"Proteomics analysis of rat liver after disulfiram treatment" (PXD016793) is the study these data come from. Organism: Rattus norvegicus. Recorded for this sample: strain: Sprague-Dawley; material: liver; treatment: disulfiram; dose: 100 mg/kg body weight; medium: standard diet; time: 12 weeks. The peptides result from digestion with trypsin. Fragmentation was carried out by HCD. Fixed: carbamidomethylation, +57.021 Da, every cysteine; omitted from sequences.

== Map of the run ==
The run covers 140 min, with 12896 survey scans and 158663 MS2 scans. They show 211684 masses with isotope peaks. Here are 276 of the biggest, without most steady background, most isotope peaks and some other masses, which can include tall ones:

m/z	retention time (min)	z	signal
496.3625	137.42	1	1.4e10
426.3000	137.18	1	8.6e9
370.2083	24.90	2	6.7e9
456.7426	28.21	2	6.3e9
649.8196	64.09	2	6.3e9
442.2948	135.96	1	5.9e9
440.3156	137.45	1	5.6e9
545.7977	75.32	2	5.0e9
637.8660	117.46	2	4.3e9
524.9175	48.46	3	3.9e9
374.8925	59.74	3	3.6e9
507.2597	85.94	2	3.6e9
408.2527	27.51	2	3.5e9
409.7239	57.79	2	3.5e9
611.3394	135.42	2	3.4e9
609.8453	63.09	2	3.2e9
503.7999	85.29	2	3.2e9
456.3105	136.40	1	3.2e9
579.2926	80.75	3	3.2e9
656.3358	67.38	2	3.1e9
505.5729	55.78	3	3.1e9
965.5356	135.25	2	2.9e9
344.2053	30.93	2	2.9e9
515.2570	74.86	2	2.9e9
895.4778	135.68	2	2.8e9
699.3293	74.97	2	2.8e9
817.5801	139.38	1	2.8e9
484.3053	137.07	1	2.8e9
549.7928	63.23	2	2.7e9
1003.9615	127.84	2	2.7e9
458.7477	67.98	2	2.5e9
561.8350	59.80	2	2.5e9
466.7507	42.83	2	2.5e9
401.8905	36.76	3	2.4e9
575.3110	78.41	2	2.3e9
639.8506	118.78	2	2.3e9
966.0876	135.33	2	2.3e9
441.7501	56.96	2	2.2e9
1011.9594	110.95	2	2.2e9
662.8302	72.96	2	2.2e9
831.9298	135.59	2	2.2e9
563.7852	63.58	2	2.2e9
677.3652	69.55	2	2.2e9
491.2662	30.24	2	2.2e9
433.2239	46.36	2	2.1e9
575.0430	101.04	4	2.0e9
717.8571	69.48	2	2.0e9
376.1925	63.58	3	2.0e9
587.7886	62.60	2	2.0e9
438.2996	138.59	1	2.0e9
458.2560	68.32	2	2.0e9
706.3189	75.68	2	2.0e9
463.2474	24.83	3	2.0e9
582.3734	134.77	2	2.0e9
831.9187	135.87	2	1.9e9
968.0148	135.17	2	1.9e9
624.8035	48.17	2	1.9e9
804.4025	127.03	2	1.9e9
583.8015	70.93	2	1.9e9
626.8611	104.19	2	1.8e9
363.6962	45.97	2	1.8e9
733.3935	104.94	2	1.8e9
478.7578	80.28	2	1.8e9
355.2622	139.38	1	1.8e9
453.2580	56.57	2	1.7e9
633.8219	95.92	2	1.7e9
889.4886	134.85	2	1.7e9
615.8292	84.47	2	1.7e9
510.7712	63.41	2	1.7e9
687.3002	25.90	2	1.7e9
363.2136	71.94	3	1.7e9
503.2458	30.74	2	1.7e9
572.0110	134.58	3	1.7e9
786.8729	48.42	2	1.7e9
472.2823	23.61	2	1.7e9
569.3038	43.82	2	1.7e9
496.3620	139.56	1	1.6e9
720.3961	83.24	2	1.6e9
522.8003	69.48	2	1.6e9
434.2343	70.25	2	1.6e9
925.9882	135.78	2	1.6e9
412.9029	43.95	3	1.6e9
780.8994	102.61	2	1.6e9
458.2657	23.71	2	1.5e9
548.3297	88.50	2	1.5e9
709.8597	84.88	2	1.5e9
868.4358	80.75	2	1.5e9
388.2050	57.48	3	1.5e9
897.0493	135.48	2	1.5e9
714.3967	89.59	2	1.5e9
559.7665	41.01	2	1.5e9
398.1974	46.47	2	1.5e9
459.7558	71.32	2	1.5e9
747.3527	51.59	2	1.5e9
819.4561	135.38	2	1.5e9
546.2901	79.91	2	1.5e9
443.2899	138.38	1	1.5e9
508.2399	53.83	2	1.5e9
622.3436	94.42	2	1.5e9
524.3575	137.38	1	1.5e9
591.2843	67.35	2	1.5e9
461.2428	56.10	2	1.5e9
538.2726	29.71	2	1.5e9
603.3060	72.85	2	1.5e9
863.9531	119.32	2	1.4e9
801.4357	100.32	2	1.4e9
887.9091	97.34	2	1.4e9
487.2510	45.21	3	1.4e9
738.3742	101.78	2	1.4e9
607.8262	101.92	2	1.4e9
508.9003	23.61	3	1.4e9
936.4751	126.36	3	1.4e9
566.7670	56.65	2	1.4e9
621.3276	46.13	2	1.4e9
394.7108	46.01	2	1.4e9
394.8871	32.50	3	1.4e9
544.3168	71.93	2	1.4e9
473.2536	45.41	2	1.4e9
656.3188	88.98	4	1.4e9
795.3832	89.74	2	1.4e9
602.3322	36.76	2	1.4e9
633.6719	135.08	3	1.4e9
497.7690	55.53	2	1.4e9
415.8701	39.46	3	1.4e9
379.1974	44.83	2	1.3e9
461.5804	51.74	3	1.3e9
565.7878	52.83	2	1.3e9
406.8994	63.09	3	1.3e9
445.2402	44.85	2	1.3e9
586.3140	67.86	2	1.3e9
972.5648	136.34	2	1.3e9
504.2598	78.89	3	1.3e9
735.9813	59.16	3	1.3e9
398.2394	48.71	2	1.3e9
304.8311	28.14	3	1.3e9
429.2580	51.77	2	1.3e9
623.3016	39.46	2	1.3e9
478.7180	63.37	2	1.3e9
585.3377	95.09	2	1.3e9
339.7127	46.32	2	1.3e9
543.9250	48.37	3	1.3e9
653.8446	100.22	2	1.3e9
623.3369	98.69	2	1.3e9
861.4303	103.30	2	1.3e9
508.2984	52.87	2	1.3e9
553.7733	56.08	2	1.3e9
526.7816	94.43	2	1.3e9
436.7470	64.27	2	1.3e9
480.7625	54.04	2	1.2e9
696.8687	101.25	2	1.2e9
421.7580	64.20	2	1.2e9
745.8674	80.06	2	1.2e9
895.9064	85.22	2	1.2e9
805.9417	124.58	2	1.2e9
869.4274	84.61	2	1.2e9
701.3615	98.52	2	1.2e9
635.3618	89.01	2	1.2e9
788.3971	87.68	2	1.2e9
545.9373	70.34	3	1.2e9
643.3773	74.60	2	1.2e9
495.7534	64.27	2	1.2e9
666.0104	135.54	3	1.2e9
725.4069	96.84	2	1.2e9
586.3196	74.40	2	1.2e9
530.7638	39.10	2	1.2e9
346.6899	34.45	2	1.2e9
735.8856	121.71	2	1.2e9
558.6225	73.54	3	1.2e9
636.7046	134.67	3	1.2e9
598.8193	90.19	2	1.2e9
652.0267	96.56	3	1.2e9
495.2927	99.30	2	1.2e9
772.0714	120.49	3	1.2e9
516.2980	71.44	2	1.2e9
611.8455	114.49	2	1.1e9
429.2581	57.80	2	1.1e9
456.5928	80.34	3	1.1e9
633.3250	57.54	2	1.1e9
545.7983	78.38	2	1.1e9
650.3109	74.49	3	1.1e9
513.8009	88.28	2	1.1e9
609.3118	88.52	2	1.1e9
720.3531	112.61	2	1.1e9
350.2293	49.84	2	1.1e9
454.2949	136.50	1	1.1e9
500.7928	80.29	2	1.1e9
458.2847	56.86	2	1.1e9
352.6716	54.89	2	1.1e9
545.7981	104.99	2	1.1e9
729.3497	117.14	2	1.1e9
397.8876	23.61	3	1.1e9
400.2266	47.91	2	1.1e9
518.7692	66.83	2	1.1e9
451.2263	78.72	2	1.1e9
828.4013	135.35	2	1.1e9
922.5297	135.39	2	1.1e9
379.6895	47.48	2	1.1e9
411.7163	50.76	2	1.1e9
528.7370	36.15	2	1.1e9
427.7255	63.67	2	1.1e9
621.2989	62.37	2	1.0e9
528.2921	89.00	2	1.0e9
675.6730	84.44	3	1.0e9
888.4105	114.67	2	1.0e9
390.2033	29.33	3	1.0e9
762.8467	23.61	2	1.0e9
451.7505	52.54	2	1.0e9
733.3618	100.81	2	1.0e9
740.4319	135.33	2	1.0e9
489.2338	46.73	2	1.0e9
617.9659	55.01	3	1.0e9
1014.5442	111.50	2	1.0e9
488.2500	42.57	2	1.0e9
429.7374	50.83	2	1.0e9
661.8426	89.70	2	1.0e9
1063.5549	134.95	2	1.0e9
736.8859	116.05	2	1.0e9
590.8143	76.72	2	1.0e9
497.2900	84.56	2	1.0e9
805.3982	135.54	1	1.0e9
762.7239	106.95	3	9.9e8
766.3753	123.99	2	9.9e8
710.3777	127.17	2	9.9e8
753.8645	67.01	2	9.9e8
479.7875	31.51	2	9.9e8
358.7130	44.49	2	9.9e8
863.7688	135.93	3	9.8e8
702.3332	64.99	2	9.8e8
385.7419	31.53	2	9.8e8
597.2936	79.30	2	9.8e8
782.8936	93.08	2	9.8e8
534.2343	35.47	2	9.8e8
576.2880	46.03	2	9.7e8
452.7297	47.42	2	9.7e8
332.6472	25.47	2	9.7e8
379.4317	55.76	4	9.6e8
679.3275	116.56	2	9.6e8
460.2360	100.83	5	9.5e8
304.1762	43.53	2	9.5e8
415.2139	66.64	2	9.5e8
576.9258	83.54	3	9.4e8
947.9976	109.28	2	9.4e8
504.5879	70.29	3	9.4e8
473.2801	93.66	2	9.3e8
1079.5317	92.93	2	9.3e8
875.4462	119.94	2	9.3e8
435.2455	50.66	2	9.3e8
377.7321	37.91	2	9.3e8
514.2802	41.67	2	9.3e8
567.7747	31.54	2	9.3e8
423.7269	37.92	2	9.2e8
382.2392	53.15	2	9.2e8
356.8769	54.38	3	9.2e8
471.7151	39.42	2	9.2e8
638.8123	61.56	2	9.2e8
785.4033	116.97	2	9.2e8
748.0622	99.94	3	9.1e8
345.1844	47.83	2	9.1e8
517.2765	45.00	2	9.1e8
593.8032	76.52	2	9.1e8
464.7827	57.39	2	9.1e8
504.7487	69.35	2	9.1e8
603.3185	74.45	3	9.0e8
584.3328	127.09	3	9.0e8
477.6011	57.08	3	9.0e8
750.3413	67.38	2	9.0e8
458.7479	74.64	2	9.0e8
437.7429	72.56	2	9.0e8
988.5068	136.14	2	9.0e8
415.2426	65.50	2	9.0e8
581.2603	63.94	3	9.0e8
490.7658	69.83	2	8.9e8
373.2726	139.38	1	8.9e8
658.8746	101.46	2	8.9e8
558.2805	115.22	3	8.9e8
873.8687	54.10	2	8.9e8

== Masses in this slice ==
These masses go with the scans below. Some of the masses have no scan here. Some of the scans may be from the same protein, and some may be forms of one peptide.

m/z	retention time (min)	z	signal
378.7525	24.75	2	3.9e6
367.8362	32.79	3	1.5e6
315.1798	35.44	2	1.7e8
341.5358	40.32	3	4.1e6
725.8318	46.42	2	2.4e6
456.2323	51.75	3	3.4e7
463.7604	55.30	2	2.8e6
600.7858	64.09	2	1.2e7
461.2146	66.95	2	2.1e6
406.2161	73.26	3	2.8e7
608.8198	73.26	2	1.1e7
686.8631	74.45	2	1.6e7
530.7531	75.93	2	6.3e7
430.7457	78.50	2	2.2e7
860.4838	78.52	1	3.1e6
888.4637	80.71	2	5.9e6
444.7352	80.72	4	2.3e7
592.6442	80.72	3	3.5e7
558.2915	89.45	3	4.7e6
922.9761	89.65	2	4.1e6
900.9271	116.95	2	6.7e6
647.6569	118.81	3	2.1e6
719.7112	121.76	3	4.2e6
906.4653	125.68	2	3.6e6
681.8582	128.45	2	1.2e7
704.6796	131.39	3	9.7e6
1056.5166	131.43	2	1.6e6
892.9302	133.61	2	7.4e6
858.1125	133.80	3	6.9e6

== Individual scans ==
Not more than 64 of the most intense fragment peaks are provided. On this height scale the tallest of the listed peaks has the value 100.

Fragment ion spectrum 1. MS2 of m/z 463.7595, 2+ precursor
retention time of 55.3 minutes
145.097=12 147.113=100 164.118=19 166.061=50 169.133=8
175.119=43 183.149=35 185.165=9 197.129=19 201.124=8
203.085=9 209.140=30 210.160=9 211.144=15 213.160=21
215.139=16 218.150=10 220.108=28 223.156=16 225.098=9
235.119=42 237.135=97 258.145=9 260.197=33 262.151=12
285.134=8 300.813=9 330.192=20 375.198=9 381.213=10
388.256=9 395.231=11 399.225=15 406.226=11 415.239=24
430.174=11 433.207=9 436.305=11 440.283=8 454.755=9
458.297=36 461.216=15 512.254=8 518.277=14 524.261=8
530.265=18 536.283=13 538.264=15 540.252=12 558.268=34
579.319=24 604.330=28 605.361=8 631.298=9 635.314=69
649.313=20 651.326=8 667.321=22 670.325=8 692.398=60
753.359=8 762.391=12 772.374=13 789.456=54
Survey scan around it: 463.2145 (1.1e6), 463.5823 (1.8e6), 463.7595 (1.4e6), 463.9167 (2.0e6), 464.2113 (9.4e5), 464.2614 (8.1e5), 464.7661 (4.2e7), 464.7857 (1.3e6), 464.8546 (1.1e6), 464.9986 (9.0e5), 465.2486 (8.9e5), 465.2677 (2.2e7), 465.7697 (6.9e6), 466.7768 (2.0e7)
Possible peptides: {"HPLDGFLK": "possible, 40%", "HLPDGFLK": "unlikely, 5%"}
These differ by one swap of neighbours.
What each peak is for the first candidate: 147.113: y1, 260.197: y2, 579.319: y5, 692.398: y6, 789.456: y7, 395.231: y7^2, 235.119: b2, 667.321: b6, 330.192: b3-H2O, 649.313: b6-H2O, 762.391: b7-H2O, 454.755: precursor-H2O^2, 433.207: int(LDGF), 530.265: int(PLDGF)

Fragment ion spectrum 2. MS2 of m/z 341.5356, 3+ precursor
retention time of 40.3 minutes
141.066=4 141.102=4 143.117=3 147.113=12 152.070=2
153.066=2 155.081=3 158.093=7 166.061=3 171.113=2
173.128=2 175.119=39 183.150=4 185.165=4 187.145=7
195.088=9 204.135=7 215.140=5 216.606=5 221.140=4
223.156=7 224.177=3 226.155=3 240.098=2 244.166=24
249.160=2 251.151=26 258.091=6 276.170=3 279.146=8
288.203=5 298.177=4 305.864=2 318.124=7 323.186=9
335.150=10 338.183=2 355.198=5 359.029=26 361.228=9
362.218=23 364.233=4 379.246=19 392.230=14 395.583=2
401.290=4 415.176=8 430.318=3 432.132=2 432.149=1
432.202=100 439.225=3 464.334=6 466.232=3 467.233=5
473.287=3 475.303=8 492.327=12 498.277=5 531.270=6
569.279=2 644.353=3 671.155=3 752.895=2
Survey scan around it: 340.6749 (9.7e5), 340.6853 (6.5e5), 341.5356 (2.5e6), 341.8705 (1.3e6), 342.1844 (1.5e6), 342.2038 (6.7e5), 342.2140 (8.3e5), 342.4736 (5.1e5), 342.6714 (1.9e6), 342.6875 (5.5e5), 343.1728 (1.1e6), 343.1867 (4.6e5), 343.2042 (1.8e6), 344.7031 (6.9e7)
Possible peptides: {"KIHLVPCR": "confident, 99%"}
Source protein: Aromatic-L-amino-acid decarboxylase (Ddc, P14173)
What each peak is: 175.119: y1, 335.150: y2, 432.202: y3, 216.606: y3^2, 531.270: y4, 644.353: y5, 379.246: b3, 492.327: b4, 158.093: y1-NH3, 318.124: y2-NH3, 415.176: y3-NH3, 224.177: b2-H2O, 362.218: b3-NH3, 475.303: b4-NH3, 464.334: a4, 223.156: int(IH-CO), 251.151: int(IH), 258.091: int(PC), 364.233: int(IHL)

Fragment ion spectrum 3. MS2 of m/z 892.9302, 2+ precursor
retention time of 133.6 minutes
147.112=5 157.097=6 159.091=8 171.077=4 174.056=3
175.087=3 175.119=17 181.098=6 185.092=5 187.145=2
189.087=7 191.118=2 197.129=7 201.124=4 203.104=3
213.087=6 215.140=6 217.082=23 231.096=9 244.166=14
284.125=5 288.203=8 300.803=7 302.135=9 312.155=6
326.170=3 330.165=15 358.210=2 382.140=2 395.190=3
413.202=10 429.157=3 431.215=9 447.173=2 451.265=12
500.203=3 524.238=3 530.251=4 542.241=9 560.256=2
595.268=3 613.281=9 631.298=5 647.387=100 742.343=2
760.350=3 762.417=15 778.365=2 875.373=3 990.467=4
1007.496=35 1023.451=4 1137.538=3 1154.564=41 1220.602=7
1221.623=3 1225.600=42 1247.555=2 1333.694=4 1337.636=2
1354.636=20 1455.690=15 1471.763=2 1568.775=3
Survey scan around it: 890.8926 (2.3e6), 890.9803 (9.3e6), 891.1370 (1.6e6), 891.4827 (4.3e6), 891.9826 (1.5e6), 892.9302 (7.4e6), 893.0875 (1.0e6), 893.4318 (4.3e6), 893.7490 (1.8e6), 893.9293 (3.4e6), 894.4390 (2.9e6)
Possible peptides: {"TDLTEAFNMDPVYLR": "confident, 99%"}
Source protein: Aromatic-L-amino-acid decarboxylase (Ddc, P14173)
What each peak is: 175.119: y1, 288.203: y2, 451.265: y3, 647.387: y5, 762.417: y6, 1007.496: y8, 1154.564: y9, 1225.600: y10, 1354.636: y11, 1455.690: y12, 1568.775: y13, 217.082: b2, 330.165: b3, 431.215: b4, 560.256: b5, 631.298: b6, 778.365: b7, 1023.451: b9, 990.467: y8-NH3, 1137.538: y9-NH3, 312.155: b3-H2O, 413.202: b4-H2O, 542.241: b5-H2O, 613.281: b6-H2O, 760.350: b7-H2O, 875.373: b8-NH3, 189.087: a2, 185.092: int(DP-CO), 187.145: int(LT-CO), 197.129: int(PV), 203.104: int(TE-CO), 213.087: int(DP), 215.140: int(LT), 231.096: int(TE), 284.125: int(TEA-H2O), 302.135: int(TEA)

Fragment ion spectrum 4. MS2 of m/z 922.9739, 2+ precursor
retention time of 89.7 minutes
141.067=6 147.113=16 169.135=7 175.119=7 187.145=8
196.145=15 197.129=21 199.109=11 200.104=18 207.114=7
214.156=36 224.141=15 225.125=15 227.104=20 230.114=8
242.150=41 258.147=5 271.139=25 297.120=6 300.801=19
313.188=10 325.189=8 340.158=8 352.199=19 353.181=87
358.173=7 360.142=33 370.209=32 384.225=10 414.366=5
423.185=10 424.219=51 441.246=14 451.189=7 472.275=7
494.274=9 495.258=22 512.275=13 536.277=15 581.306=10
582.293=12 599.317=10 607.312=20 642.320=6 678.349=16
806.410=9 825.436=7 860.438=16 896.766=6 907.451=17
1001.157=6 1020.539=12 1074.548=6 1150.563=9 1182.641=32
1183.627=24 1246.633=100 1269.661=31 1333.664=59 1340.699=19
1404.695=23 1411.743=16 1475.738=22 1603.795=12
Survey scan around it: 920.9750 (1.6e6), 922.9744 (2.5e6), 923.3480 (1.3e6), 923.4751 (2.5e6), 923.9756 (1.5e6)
Possible peptides: {"QLQAASPELTQAALM(+15.99)EK": "confident, 99%"}
Source protein: Aromatic-L-amino-acid decarboxylase (Ddc, P14173)
What each peak is: 147.113: y1, 423.185: y3, 536.277: y4, 607.312: y5, 678.349: y6, 806.410: y7, 907.451: y8, 1020.539: y9, 1246.633: y11, 1333.664: y12, 1404.695: y13, 1475.738: y14, 1603.795: y15, 242.150: b2, 370.209: b3, 441.246: b4, 512.275: b5, 599.317: b6, 258.147: y2-H2O, 472.275: y4-CH4SO, 1182.641: y11-CH4SO, 1269.661: y12-CH4SO, 1340.699: y13-CH4SO, 1411.743: y14-CH4SO, 224.141: b2-H2O, 225.125: b2-NH3, 352.199: b3-H2O, 353.181: b3-NH3, 424.219: b4-NH3, 494.274: b5-H2O, 495.258: b5-NH3, 581.306: b6-H2O, 582.293: b6-NH3, 1150.563: b11-NH3, 214.156: a2, 199.109: int(PE-CO), 200.104: int(QA), 227.104: int(PE), 230.114: int(TQ), 271.139: int(QAA), 313.188: int(LQA), 358.173: int(QAAS), 384.225: int(LQAA)

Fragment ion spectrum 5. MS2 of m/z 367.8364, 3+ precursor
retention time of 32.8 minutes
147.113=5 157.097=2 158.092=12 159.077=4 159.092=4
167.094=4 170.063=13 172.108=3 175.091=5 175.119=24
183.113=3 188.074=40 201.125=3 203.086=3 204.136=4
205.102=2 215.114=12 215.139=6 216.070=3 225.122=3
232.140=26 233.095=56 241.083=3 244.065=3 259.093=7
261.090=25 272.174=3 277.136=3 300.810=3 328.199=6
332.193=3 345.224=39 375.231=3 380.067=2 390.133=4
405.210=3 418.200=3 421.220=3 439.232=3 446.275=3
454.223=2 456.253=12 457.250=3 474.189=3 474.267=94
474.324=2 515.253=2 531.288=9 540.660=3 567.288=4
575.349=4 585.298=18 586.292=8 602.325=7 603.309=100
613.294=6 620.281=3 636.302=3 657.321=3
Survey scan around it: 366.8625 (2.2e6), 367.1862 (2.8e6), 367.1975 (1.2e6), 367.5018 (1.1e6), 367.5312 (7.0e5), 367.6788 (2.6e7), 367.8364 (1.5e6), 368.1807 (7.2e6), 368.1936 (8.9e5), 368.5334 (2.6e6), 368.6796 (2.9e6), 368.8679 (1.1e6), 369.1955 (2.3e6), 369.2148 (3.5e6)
Possible peptides: no confident match

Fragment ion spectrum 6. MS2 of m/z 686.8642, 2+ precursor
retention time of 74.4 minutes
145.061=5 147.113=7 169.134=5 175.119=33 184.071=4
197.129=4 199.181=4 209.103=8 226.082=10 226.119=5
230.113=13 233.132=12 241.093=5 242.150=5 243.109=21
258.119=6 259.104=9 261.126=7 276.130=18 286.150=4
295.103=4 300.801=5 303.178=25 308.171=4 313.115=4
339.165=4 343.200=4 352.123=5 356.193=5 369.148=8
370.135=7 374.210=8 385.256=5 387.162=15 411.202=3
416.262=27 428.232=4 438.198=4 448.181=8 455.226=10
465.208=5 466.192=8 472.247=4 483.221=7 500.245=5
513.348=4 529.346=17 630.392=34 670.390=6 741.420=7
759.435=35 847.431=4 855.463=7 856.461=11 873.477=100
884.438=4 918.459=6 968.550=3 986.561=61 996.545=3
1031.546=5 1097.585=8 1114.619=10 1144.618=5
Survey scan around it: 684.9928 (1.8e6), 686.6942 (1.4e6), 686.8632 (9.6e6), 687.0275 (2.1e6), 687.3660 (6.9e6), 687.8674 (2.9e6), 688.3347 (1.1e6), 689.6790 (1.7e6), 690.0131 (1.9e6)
Possible peptides: {"GSNQLNETLLQR": "confident, 99%"}
Source protein: Aromatic-L-amino-acid decarboxylase (Ddc, P14173)
What each peak is: 175.119: y1, 303.178: y2, 416.262: y3, 529.346: y4, 630.392: y5, 759.435: y6, 873.477: y7, 986.561: y8, 1114.619: y9, 145.061: b2, 259.104: b3, 387.162: b4, 500.245: b5, 286.150: y2-NH3, 741.420: y6-H2O, 855.463: y7-H2O, 968.550: y8-H2O, 1097.585: y9-NH3, 241.093: b3-H2O, 369.148: b4-H2O, 370.135: b4-NH3, 483.221: b5-NH3, 472.247: a5, 242.150: int(QL), 243.109: int(NQ), 356.193: int(NQL)

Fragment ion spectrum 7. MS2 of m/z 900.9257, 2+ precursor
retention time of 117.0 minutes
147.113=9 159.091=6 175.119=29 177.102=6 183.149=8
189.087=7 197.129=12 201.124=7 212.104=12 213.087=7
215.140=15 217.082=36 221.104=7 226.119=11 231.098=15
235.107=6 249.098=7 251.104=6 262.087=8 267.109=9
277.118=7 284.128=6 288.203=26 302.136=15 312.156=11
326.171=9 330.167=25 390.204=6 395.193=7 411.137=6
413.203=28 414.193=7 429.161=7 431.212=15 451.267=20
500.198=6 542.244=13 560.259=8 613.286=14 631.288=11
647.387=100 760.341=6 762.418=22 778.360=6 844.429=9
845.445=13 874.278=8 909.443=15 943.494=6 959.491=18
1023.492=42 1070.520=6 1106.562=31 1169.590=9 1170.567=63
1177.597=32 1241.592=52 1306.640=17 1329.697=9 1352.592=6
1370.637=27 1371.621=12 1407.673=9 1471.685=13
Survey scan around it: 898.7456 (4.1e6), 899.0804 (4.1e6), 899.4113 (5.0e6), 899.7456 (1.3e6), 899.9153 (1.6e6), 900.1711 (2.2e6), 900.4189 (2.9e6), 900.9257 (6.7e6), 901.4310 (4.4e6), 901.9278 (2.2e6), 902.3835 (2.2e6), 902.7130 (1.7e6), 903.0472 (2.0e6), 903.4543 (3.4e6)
Relative to scan 3, the neutral mass is about 15.99 Da heavier. Shared peaks include that scan's b5, b6, b7, y1, y2, y3, y5 and y6. Shifted by that mass: scan 3's y8 to 1023.492, y9 to 1170.567, y10 to 1241.592, y11 to 1370.637, y12 to 1471.685.
Possible peptides: {"TDLTEAFNM(+15.99)DPVYLR": "confident, 99%"}
Source protein: Aromatic-L-amino-acid decarboxylase (Ddc, P14173)
What each peak is: 175.119: y1, 288.203: y2, 451.267: y3, 647.387: y5, 762.418: y6, 909.443: y7, 1023.492: y8, 1170.567: y9, 1241.592: y10, 1370.637: y11, 1471.685: y12, 217.082: b2, 330.167: b3, 431.212: b4, 560.259: b5, 631.288: b6, 778.360: b7, 845.445: y7-CH4SO, 959.491: y8-CH4SO, 1106.562: y9-CH4SO, 1177.597: y10-CH4SO, 1306.640: y11-CH4SO, 312.156: b3-H2O, 413.203: b4-H2O, 542.244: b5-H2O, 613.286: b6-H2O, 760.341: b7-H2O, 189.087: a2, 197.129: int(PV), 213.087: int(DP), 215.140: int(LT), 231.098: int(TE), 262.087: int(NM(+15.99)), 302.136: int(TEA)

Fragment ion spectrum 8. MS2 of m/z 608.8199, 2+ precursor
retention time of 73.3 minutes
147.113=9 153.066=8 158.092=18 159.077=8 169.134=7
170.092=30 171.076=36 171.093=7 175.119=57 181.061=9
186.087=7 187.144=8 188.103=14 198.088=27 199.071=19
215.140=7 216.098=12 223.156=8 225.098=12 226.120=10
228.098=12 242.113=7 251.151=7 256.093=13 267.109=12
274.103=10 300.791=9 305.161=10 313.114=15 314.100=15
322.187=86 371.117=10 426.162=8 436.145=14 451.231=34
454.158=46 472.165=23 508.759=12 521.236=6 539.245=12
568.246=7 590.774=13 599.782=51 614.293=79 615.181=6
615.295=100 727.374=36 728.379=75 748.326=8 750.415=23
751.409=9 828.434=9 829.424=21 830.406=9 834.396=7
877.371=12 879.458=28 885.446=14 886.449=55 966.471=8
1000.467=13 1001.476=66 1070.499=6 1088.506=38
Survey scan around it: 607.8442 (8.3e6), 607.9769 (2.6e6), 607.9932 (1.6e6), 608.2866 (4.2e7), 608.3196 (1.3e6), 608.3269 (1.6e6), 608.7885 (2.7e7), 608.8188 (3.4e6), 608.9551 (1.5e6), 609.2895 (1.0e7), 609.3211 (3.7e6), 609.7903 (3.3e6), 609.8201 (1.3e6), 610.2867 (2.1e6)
Possible peptides: {"LSHEFESLVR": "confident, 99%"}
Source protein: Aromatic-L-amino-acid decarboxylase (Ddc, P14173)
What each peak is: 175.119: y1, 750.415: y6, 879.458: y7, 508.759: y8^2, 614.293: b5, 158.092: y1-NH3
Apparently also in the isolation window: QSDGTLYEFR, 2+, precursor 608.29. Ions: 216.098: b2, 322.187: y2, 451.231: y3, 727.374: y5, 885.446: y7, 1000.467: y8

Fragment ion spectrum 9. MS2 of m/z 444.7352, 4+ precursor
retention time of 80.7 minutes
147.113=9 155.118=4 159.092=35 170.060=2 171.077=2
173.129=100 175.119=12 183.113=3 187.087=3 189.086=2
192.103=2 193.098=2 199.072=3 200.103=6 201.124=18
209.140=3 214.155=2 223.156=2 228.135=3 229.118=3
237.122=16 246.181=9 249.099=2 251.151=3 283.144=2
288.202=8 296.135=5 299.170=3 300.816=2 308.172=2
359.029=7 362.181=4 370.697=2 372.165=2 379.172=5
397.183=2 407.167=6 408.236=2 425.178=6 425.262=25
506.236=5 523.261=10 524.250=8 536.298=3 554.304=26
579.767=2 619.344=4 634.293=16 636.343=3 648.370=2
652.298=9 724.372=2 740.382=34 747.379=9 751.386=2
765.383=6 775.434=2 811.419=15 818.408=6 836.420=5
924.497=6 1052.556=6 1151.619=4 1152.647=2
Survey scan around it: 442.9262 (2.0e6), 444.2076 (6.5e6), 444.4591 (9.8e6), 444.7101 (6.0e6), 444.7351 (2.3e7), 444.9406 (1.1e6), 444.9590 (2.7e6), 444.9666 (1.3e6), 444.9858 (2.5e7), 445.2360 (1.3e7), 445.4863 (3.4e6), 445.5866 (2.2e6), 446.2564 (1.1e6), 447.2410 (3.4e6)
Possible peptides: {"TVESAHVQLAWEHIR": "confident, 99%"}
Source protein: Aromatic-L-amino-acid decarboxylase (Ddc, P14173)
What each peak is: 175.119: y1, 288.202: y2, 425.262: y3, 554.304: y4, 740.382: y5, 370.697: y5^2, 811.419: y6, 924.497: y7, 1052.556: y8, 1151.619: y9, 201.124: b2, 724.372: b7, 408.236: y3-NH3, 536.298: y4-H2O, 362.181: y5-NH3^2, 636.343: y10-NH3^2, 183.113: b2-H2O, 173.129: a2, 223.156: int(HI-CO), 228.135: int(VQ), 229.118: int(VE), 251.151: int(HI), 296.135: int(SAH), 308.172: int(AHV), 425.178: int(ESAH), 159.092: imm W

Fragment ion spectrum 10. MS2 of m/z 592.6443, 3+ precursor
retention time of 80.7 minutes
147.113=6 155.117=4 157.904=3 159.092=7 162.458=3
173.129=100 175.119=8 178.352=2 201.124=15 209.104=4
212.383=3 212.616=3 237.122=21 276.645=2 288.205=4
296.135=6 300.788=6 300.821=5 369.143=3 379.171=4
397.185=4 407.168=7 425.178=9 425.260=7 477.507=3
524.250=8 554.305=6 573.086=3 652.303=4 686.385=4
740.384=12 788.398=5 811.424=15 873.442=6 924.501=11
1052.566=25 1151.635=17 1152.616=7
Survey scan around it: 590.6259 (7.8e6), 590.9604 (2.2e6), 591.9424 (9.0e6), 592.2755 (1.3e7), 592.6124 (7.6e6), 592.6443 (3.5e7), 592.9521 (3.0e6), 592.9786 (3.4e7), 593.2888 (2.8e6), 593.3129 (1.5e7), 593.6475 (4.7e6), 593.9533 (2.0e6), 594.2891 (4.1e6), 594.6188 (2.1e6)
The same neutral mass as scan 9, in a different charge state and at about the same time. Shared peaks include scan 9's y2, y3, y4, y5, y6, y7, y8 and y9.
Possible peptides: {"TVESAHVQLAWEHIR": "confident, 99%"}
Source protein: Aromatic-L-amino-acid decarboxylase (Ddc, P14173)
What each peak is: 175.119: y1, 288.205: y2, 425.260: y3, 554.305: y4, 740.384: y5, 811.424: y6, 924.501: y7, 1052.566: y8, 1151.635: y9, 788.398: y13^2, 201.124: b2, 173.129: a2, 209.104: int(AH), 296.135: int(SAH), 425.178: int(ESAH), 159.092: imm W

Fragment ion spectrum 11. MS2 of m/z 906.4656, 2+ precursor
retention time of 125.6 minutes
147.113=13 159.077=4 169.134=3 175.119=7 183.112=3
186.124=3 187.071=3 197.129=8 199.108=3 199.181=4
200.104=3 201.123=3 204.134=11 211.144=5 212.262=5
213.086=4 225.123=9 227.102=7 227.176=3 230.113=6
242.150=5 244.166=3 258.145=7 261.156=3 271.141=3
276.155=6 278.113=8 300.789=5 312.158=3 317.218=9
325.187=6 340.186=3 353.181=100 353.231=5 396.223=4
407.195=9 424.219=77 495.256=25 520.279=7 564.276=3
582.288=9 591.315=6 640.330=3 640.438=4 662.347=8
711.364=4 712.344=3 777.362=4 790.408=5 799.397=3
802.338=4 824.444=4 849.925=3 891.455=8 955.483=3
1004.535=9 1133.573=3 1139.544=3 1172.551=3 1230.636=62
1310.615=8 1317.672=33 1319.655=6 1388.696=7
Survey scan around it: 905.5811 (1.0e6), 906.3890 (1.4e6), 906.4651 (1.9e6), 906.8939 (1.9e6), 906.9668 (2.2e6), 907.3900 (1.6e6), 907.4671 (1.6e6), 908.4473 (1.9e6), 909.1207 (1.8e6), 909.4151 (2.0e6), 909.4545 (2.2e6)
Possible peptides: {"(-17.03)-QLQAASPELTQAALMEK": "confident, 99%"}
Source protein: Aromatic-L-amino-acid decarboxylase (Ddc, P14173)
What each peak is: 147.113: y1, 276.155: y2, 407.195: y3, 520.279: y4, 591.315: y5, 662.347: y6, 790.408: y7, 891.455: y8, 1004.535: y9, 1230.636: y11, 1317.672: y12, 1388.696: y13, 225.123: b2, 353.181: b3, 424.219: b4, 495.256: b5, 582.288: b6, 258.145: y2-H2O, 564.276: b6-H2O, 197.129: a2, 325.187: a3, 396.223: a4, 159.077: int(AS), 199.108: int(PE-CO), 200.104: int(QA), 227.102: int(PE), 230.113: int(TQ), 242.150: int(LQ), 271.141: int(QAA), 340.186: int(PEL), 640.330: int(PELTQA)

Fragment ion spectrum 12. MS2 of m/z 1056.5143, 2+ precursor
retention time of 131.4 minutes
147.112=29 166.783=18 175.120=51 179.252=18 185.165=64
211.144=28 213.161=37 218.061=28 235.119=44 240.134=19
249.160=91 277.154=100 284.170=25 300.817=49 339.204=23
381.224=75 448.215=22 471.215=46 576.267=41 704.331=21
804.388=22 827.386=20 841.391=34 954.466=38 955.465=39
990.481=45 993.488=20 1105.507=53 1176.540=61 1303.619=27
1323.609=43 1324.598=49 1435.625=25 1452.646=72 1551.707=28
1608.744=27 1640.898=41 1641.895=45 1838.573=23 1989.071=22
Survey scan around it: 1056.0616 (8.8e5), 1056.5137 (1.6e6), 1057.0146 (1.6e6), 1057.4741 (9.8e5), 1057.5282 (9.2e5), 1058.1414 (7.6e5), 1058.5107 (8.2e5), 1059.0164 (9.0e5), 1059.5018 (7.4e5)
Possible peptides: {"YLLNGVEFADSFNFNPHK": "confident, 99%"}
Source protein: Aromatic-L-amino-acid decarboxylase (Ddc, P14173)
What each peak is: 147.112: y1, 284.170: y2, 381.224: y3, 990.481: y8, 1105.507: y9, 1176.540: y10, 1323.609: y11, 1452.646: y12, 1551.707: y13, 1608.744: y14, 277.154: b2, 1435.625: y12-NH3, 249.160: a2, 235.119: int(PH)

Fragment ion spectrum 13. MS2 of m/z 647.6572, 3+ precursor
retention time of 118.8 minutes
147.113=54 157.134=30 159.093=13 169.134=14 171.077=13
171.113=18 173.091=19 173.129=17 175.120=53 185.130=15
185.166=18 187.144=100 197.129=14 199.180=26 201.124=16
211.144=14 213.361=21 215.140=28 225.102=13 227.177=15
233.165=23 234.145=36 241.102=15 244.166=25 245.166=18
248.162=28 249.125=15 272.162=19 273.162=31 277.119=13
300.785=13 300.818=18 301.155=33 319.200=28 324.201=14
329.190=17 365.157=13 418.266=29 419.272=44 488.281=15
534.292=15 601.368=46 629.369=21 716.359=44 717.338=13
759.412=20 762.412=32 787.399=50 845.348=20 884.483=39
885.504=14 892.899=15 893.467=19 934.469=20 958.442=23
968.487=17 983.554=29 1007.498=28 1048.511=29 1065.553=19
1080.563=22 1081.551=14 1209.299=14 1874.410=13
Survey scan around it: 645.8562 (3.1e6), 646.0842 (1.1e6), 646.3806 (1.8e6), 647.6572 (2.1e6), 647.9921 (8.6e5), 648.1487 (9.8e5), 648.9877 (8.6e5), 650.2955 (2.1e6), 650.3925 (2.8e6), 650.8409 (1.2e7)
Relative to scan 3, this peptide measures about 156.10 Da heavier. Recurring here: scan 3's y1, y6 and y8. Shifted by that mass: that scan's b5 to 716.359 (b6 here), b6 to 787.399 (b7 here), b7 to 934.469 (b8 here).
Possible peptides: {"RTDLTEAFNMDPVYLR": "probable, 90%"}
Source protein: Aromatic-L-amino-acid decarboxylase (Ddc, P14173)
What each peak is: 175.120: y1, 324.201: y5^2, 762.412: y6, 893.467: y7, 1007.498: y8, 716.359: b6, 787.399: b7, 934.469: b8, 1048.511: b9

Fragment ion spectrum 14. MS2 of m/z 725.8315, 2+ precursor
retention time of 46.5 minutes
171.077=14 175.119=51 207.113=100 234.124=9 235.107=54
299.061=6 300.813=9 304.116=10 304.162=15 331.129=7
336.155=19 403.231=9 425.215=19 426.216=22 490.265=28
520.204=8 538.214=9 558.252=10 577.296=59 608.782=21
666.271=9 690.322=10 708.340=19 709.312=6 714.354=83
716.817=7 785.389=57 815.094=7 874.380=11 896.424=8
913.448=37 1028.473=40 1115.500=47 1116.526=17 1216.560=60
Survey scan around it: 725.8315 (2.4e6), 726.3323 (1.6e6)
Possible peptides: {"AYTSDQAHSSVER": "confident, 99%"}
Source protein: Aromatic-L-amino-acid decarboxylase (Ddc, P14173)
What each peak is: 175.119: y1, 304.162: y2, 403.231: y3, 490.265: y4, 577.296: y5, 714.354: y6, 785.389: y7, 913.448: y8, 1028.473: y9, 1115.500: y10, 558.252: y10^2, 1216.560: y11, 608.782: y11^2, 690.322: y12^2, 235.107: b2, 336.155: b3, 538.214: b5, 666.271: b6, 874.380: b8, 896.424: y8-NH3, 520.204: b5-H2O, 207.113: a2, 716.817: precursor-H2O^2, 304.116: int(TSD)

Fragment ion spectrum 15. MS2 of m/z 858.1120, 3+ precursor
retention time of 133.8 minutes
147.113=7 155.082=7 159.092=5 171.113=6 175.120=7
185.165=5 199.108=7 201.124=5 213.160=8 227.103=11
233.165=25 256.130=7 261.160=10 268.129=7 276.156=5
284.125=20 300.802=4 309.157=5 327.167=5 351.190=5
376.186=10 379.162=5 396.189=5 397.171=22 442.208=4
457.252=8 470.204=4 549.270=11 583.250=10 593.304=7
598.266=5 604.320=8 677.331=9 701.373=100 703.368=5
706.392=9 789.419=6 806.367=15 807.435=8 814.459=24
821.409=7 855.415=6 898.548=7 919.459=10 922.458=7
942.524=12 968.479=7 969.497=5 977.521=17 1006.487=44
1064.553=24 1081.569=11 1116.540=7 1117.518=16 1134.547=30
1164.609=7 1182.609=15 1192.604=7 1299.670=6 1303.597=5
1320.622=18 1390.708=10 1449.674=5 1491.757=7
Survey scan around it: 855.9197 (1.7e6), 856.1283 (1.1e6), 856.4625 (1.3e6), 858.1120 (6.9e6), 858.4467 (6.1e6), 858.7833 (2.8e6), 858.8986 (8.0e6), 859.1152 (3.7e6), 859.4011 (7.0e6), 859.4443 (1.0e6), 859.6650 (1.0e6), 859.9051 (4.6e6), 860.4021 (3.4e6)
Possible peptides: {"FLDPTGSHLITPTQSYLPFGAGPR": "confident, 99%"}
Source protein: Steroid 17-alpha-hydroxylase/17,20 lyase (Cyp17a1, P11715)
What each peak is: 175.120: y1, 457.252: y5, 604.320: y6, 701.373: y7, 351.190: y7^2, 814.459: y8, 977.521: y9, 1064.553: y10, 1192.604: y11, 1390.708: y13, 1491.757: y14, 261.160: b2, 376.186: b3, 968.479: b9, 1081.569: b10, 1182.609: b11, 1164.609: b11-H2O, 233.165: a2, 155.082: int(GP), 171.113: int(PT-CO), 199.108: int(PT), 256.130: int(PTG), 309.157: int(PTQ-H2O), 327.167: int(PTQ), 379.162: int(QSY), 593.304: int(PTGSHL)

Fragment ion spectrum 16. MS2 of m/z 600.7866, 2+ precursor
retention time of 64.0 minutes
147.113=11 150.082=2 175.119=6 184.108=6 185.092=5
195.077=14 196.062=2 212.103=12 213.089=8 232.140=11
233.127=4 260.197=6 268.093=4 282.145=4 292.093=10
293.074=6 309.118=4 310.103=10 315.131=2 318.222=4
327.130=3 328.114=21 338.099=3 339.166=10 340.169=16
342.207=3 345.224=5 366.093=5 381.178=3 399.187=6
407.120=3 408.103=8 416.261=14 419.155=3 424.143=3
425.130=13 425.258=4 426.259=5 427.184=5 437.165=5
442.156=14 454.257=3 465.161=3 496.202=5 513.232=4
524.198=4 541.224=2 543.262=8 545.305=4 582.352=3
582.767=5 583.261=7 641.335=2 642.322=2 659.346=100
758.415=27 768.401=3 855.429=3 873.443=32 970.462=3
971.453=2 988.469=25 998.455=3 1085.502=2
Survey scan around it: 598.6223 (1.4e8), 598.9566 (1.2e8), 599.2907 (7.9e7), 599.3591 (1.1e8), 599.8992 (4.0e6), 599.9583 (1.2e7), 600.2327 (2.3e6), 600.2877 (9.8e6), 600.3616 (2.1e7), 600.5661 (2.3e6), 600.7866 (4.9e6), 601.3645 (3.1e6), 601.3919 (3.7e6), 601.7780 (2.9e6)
Possible peptides: {"DPDVFSDRHI": "confident, 98%"}
Source protein: Steroid 17-alpha-hydroxylase/17,20 lyase (Cyp17a1, P11715)
What each peak is: 425.258: y3, 873.443: y7, 988.469: y8, 543.262: y9^2, 213.089: b2, 328.114: b3, 427.184: b4, 855.429: y7-H2O, 970.462: y8-H2O, 971.453: y8-NH3, 195.077: b2-H2O, 310.103: b3-H2O, 185.092: a2, 399.187: a4

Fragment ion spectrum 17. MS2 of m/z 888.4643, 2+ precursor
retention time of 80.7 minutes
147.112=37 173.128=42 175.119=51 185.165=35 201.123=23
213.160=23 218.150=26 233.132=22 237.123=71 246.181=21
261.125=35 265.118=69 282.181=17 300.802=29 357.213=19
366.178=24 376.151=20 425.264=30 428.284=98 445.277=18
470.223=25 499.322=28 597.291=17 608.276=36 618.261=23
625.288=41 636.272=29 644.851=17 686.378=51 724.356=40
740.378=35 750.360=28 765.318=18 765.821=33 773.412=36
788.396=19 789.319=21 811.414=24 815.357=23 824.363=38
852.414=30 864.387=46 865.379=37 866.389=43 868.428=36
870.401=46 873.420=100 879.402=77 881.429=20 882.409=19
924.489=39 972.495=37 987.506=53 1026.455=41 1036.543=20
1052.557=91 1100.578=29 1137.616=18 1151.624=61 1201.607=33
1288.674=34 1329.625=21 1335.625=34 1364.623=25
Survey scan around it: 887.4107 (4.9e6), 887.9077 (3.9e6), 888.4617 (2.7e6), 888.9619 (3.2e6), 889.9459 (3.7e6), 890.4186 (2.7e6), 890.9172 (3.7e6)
Same neutral mass as scan 9, at another charge and at about the same time. Shared peaks include that scan's b7, y1, y3, y5, y6, y7, y8 and y9.
Possible peptides: {"TVESAHVQLAWEHIR": "confident, 99%"}
Source protein: Aromatic-L-amino-acid decarboxylase (Ddc, P14173)
What each peak is: 175.119: y1, 425.264: y3, 740.378: y5, 811.414: y6, 924.489: y7, 1052.557: y8, 1151.624: y9, 1288.674: y10, 644.851: y10^2, 788.396: y13^2, 201.123: b2, 625.288: b6, 724.356: b7, 852.414: b8, 1036.543: b10, 470.223: b5-H2O, 173.128: a2, 597.291: a6

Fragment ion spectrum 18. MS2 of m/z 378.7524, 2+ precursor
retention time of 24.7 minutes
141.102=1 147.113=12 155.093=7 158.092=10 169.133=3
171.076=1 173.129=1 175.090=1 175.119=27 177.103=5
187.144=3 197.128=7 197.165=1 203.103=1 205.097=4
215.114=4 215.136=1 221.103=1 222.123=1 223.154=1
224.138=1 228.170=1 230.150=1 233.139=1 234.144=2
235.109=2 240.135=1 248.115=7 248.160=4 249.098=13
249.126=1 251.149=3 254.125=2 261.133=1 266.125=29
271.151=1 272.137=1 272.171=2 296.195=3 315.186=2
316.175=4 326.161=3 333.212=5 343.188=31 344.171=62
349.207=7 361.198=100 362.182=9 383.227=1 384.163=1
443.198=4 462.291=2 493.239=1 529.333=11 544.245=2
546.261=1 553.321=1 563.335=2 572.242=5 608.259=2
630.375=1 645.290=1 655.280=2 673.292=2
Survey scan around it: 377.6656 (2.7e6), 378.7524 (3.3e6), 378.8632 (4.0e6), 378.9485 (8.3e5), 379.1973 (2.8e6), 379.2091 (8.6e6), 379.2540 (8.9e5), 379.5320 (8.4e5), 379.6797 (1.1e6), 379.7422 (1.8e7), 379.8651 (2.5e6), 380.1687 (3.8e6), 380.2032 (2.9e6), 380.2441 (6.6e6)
Possible peptides: {"VKPVVSK": "probable, 90%"}
Source protein: Fatty acid desaturase 6 (Fads6, D3ZEE9)
What each peak is: 147.113: y1, 234.144: y2, 333.212: y3, 529.333: y5, 228.170: b2
Apparently also in the isolation window: NRDGETLTTK, 3+, precursor 378.86. Ions: 248.160: y2, 271.151: b2, 349.207: y3, 443.198: b4, 462.291: y4, 563.335: y5, 572.242: b5, 673.292: b6

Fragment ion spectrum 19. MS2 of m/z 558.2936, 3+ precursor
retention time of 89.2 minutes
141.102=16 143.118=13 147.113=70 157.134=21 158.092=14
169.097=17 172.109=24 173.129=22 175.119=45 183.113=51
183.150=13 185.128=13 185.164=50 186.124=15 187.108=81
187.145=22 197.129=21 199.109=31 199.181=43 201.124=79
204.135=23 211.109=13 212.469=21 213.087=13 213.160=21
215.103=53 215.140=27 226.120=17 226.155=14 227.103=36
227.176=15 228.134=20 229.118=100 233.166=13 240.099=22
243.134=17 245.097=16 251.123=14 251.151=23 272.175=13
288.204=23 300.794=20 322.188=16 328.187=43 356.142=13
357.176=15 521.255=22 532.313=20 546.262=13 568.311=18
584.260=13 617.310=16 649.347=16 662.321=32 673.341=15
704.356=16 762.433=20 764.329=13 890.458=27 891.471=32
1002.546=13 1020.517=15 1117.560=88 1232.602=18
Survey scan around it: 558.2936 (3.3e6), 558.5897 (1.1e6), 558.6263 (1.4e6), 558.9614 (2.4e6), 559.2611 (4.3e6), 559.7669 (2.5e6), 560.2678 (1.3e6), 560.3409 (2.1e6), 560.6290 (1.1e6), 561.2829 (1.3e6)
Possible peptides: {"IDVLDPEELKSESAK": "confident, 99%"}
Source protein: RGD1562502 protein (RGD1562502, B2RYV5)
What each peak is: 147.113: y1, 521.255: y5, 649.347: y6, 762.433: y7, 891.471: y8, 1020.517: y9, 1117.560: y10, 1232.602: y11, 673.341: y12^2, 229.118: b2, 328.187: b3, 211.109: b2-H2O, 201.124: a2, 356.142: int(PEE)

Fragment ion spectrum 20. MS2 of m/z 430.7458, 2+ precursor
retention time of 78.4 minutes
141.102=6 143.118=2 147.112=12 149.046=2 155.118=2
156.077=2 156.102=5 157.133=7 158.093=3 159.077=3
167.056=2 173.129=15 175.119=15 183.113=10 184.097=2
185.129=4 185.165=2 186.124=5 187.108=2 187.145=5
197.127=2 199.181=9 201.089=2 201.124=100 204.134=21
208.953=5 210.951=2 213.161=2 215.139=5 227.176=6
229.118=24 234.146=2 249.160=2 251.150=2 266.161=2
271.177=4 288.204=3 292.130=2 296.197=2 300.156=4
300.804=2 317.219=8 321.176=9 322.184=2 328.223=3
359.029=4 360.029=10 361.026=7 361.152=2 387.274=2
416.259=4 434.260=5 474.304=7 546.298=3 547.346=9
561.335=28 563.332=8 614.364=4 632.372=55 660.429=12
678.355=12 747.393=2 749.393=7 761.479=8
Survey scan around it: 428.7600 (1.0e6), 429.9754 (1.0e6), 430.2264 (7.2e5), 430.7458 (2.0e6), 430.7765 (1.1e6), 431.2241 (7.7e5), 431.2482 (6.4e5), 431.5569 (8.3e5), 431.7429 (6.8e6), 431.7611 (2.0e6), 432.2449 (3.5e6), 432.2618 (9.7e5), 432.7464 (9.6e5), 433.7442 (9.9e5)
Possible peptides: {"DLASSVLR": "confident, 99%"}
Source protein: Aromatic-L-amino-acid decarboxylase (Ddc, P14173)
What each peak is: 175.119: y1, 288.204: y2, 387.274: y3, 474.304: y4, 561.335: y5, 632.372: y6, 229.118: b2, 300.156: b3, 158.093: y1-NH3, 271.177: y2-NH3, 614.364: y6-H2O, 201.124: a2, 157.133: int(LA-CO), 159.077: int(AS), 185.129: int(LA), 185.165: int(VL-CO), 187.108: int(SV), 213.161: int(VL)
Apparently also in the isolation window: VTLLLSSK, 2+, precursor 430.78. Ions: 147.112: y1, 234.146: y2, 321.176: y3, 434.260: y4, 547.346: y5, 660.429: y6, 761.479: y7

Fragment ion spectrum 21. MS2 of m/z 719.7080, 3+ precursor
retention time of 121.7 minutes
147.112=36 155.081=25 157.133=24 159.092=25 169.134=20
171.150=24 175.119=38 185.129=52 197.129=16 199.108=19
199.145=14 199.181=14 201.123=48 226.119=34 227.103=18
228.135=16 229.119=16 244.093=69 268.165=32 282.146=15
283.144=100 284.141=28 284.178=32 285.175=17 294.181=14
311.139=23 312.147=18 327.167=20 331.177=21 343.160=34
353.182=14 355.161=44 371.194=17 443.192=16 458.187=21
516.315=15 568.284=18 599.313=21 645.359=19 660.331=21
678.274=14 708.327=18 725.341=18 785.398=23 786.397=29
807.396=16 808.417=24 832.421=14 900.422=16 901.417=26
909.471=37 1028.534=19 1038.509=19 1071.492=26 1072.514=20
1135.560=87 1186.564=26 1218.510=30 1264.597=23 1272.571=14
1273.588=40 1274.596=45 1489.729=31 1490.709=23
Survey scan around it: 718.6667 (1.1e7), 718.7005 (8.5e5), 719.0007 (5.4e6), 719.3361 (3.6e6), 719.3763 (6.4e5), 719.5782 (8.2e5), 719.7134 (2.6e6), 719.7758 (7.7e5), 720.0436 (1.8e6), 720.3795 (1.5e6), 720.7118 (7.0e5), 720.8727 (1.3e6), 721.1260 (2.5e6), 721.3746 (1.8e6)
Possible peptides: {"ALIPTTAPQEPETYEDIIR": "confident, 99%"}
Source protein: Aromatic-L-amino-acid decarboxylase (Ddc, P14173)
What each peak is: 175.119: y1, 516.315: y4, 645.359: y5, 808.417: y6, 909.471: y7, 1038.509: y8, 1135.560: y9, 568.284: y9^2, 1264.597: y10, 1489.729: y12, 185.129: b2, 157.133: a2, 355.161: int(PQE), 371.194: int(PTTA)

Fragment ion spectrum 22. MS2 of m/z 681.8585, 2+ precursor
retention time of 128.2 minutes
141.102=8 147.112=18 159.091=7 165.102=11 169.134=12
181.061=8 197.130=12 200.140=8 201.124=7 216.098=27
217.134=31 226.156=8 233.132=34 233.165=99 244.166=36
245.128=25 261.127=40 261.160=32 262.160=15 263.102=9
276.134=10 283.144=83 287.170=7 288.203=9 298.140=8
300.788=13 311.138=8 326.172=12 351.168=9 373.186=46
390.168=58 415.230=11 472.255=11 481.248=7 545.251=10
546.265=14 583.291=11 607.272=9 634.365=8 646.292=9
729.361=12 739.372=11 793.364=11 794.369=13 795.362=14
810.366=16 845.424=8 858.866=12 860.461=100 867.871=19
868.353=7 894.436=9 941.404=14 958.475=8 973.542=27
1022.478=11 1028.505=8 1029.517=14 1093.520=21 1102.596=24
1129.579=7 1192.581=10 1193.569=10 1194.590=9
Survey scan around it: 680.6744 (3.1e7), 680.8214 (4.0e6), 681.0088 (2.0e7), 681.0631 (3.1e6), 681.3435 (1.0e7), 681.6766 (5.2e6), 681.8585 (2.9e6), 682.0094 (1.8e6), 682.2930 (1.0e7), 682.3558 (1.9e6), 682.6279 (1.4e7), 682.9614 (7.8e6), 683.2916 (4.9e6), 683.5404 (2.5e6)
Possible peptides: {"M(+15.99)LELPEAFLAGR": "probable, 90%"}
Source protein: Aromatic-L-amino-acid decarboxylase (Ddc, P14173)
What each peak is: 634.365: y6, 860.461: y8, 973.542: y9, 1102.596: y10, 261.127: b2, 390.168: b3, 197.130: b2-CH4SO, 326.172: b3-CH4SO, 233.132: a2, 298.140: int(PEA)

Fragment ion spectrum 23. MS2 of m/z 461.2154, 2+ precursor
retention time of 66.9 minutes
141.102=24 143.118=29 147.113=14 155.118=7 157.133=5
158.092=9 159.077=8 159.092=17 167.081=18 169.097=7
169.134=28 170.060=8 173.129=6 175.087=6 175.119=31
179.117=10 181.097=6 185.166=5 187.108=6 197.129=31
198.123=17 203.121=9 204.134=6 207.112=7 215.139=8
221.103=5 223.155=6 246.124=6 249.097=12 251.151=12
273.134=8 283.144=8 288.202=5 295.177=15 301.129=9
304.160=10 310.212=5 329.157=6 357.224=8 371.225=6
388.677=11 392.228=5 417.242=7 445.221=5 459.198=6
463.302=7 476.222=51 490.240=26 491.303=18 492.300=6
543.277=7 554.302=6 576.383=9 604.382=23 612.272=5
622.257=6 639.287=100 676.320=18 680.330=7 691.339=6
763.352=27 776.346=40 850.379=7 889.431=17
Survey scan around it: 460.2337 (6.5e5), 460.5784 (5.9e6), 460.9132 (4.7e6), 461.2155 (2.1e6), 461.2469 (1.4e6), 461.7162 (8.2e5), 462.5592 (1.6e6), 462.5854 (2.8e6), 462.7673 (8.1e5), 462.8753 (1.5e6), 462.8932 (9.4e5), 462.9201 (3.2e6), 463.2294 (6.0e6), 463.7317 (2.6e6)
Possible peptides: {"ASSWWER": "confident, 99%"}
Source protein: Fatty acid desaturase 6 (Fads6, D3ZEE9)
What each peak is: 175.119: y1, 304.160: y2, 490.240: y3, 676.320: y4, 763.352: y5, 850.379: y6, 159.077: b2, 158.092: y1-NH3, 159.092: imm W

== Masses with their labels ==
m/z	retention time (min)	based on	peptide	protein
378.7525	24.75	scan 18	VKPVVSK	Fads6
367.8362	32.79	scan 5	unlabelled	-
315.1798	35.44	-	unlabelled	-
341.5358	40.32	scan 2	KIHLVPCR	Ddc
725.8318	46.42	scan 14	AYTSDQAHSSVER	Ddc
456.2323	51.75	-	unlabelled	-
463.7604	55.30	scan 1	HPLDGFLK (only a guess)	-
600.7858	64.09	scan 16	DPDVFSDRHI	Cyp17a1
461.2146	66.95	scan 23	ASSWWER	Fads6
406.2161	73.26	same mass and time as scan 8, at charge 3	LSHEFESLVR	Ddc
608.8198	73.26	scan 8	LSHEFESLVR	Ddc
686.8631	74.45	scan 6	GSNQLNETLLQR	Ddc
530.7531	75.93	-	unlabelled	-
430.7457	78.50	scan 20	DLASSVLR	Ddc
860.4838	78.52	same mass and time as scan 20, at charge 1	DLASSVLR	Ddc
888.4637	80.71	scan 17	TVESAHVQLAWEHIR	Ddc
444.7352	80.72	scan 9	TVESAHVQLAWEHIR	Ddc
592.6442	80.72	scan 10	TVESAHVQLAWEHIR	Ddc
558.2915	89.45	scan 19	IDVLDPEELKSESAK	RGD1562502 protein (B2RYV5)
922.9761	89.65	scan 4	QLQAASPELTQAALM(+15.99)EK	Ddc
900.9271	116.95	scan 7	TDLTEAFNM(+15.99)DPVYLR	Ddc
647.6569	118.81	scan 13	RTDLTEAFNMDPVYLR	Ddc
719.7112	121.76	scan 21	ALIPTTAPQEPETYEDIIR	Ddc
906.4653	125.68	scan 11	(-17.03)-QLQAASPELTQAALMEK	Ddc
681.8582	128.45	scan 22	M(+15.99)LELPEAFLAGR	Ddc
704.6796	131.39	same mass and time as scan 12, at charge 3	YLLNGVEFADSFNFNPHK	Ddc
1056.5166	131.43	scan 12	YLLNGVEFADSFNFNPHK	Ddc
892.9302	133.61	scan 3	TDLTEAFNMDPVYLR	Ddc
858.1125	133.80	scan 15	FLDPTGSHLITPTQSYLPFGAGPR	Cyp17a1

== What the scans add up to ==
- Scans 2, 3, 4, 6, 7, 8, 9, 10, 11, 12, 13, 14, 17, 20, 21 and 22: 12 peptides of Aromatic-L-amino-acid decarboxylase (Ddc, P14173). These scans cover residues 40-58, 125-136, 166-182, 185-197, 286-303, 319-334, 384-393, 415-426, 432-439 and 454-476 of its 480 residues.
- Scans 15 and 16: 2 peptides of Steroid 17-alpha-hydroxylase/17,20 lyase (Cyp17a1, P11715). These scans cover residues 282-291 and 416-439 of its 507 residues.
- Scans 18 and 23: 2 peptides of Fatty acid desaturase 6 (Fads6, D3ZEE9). These scans cover residues 31-37 and 294-300 of its 342 residues.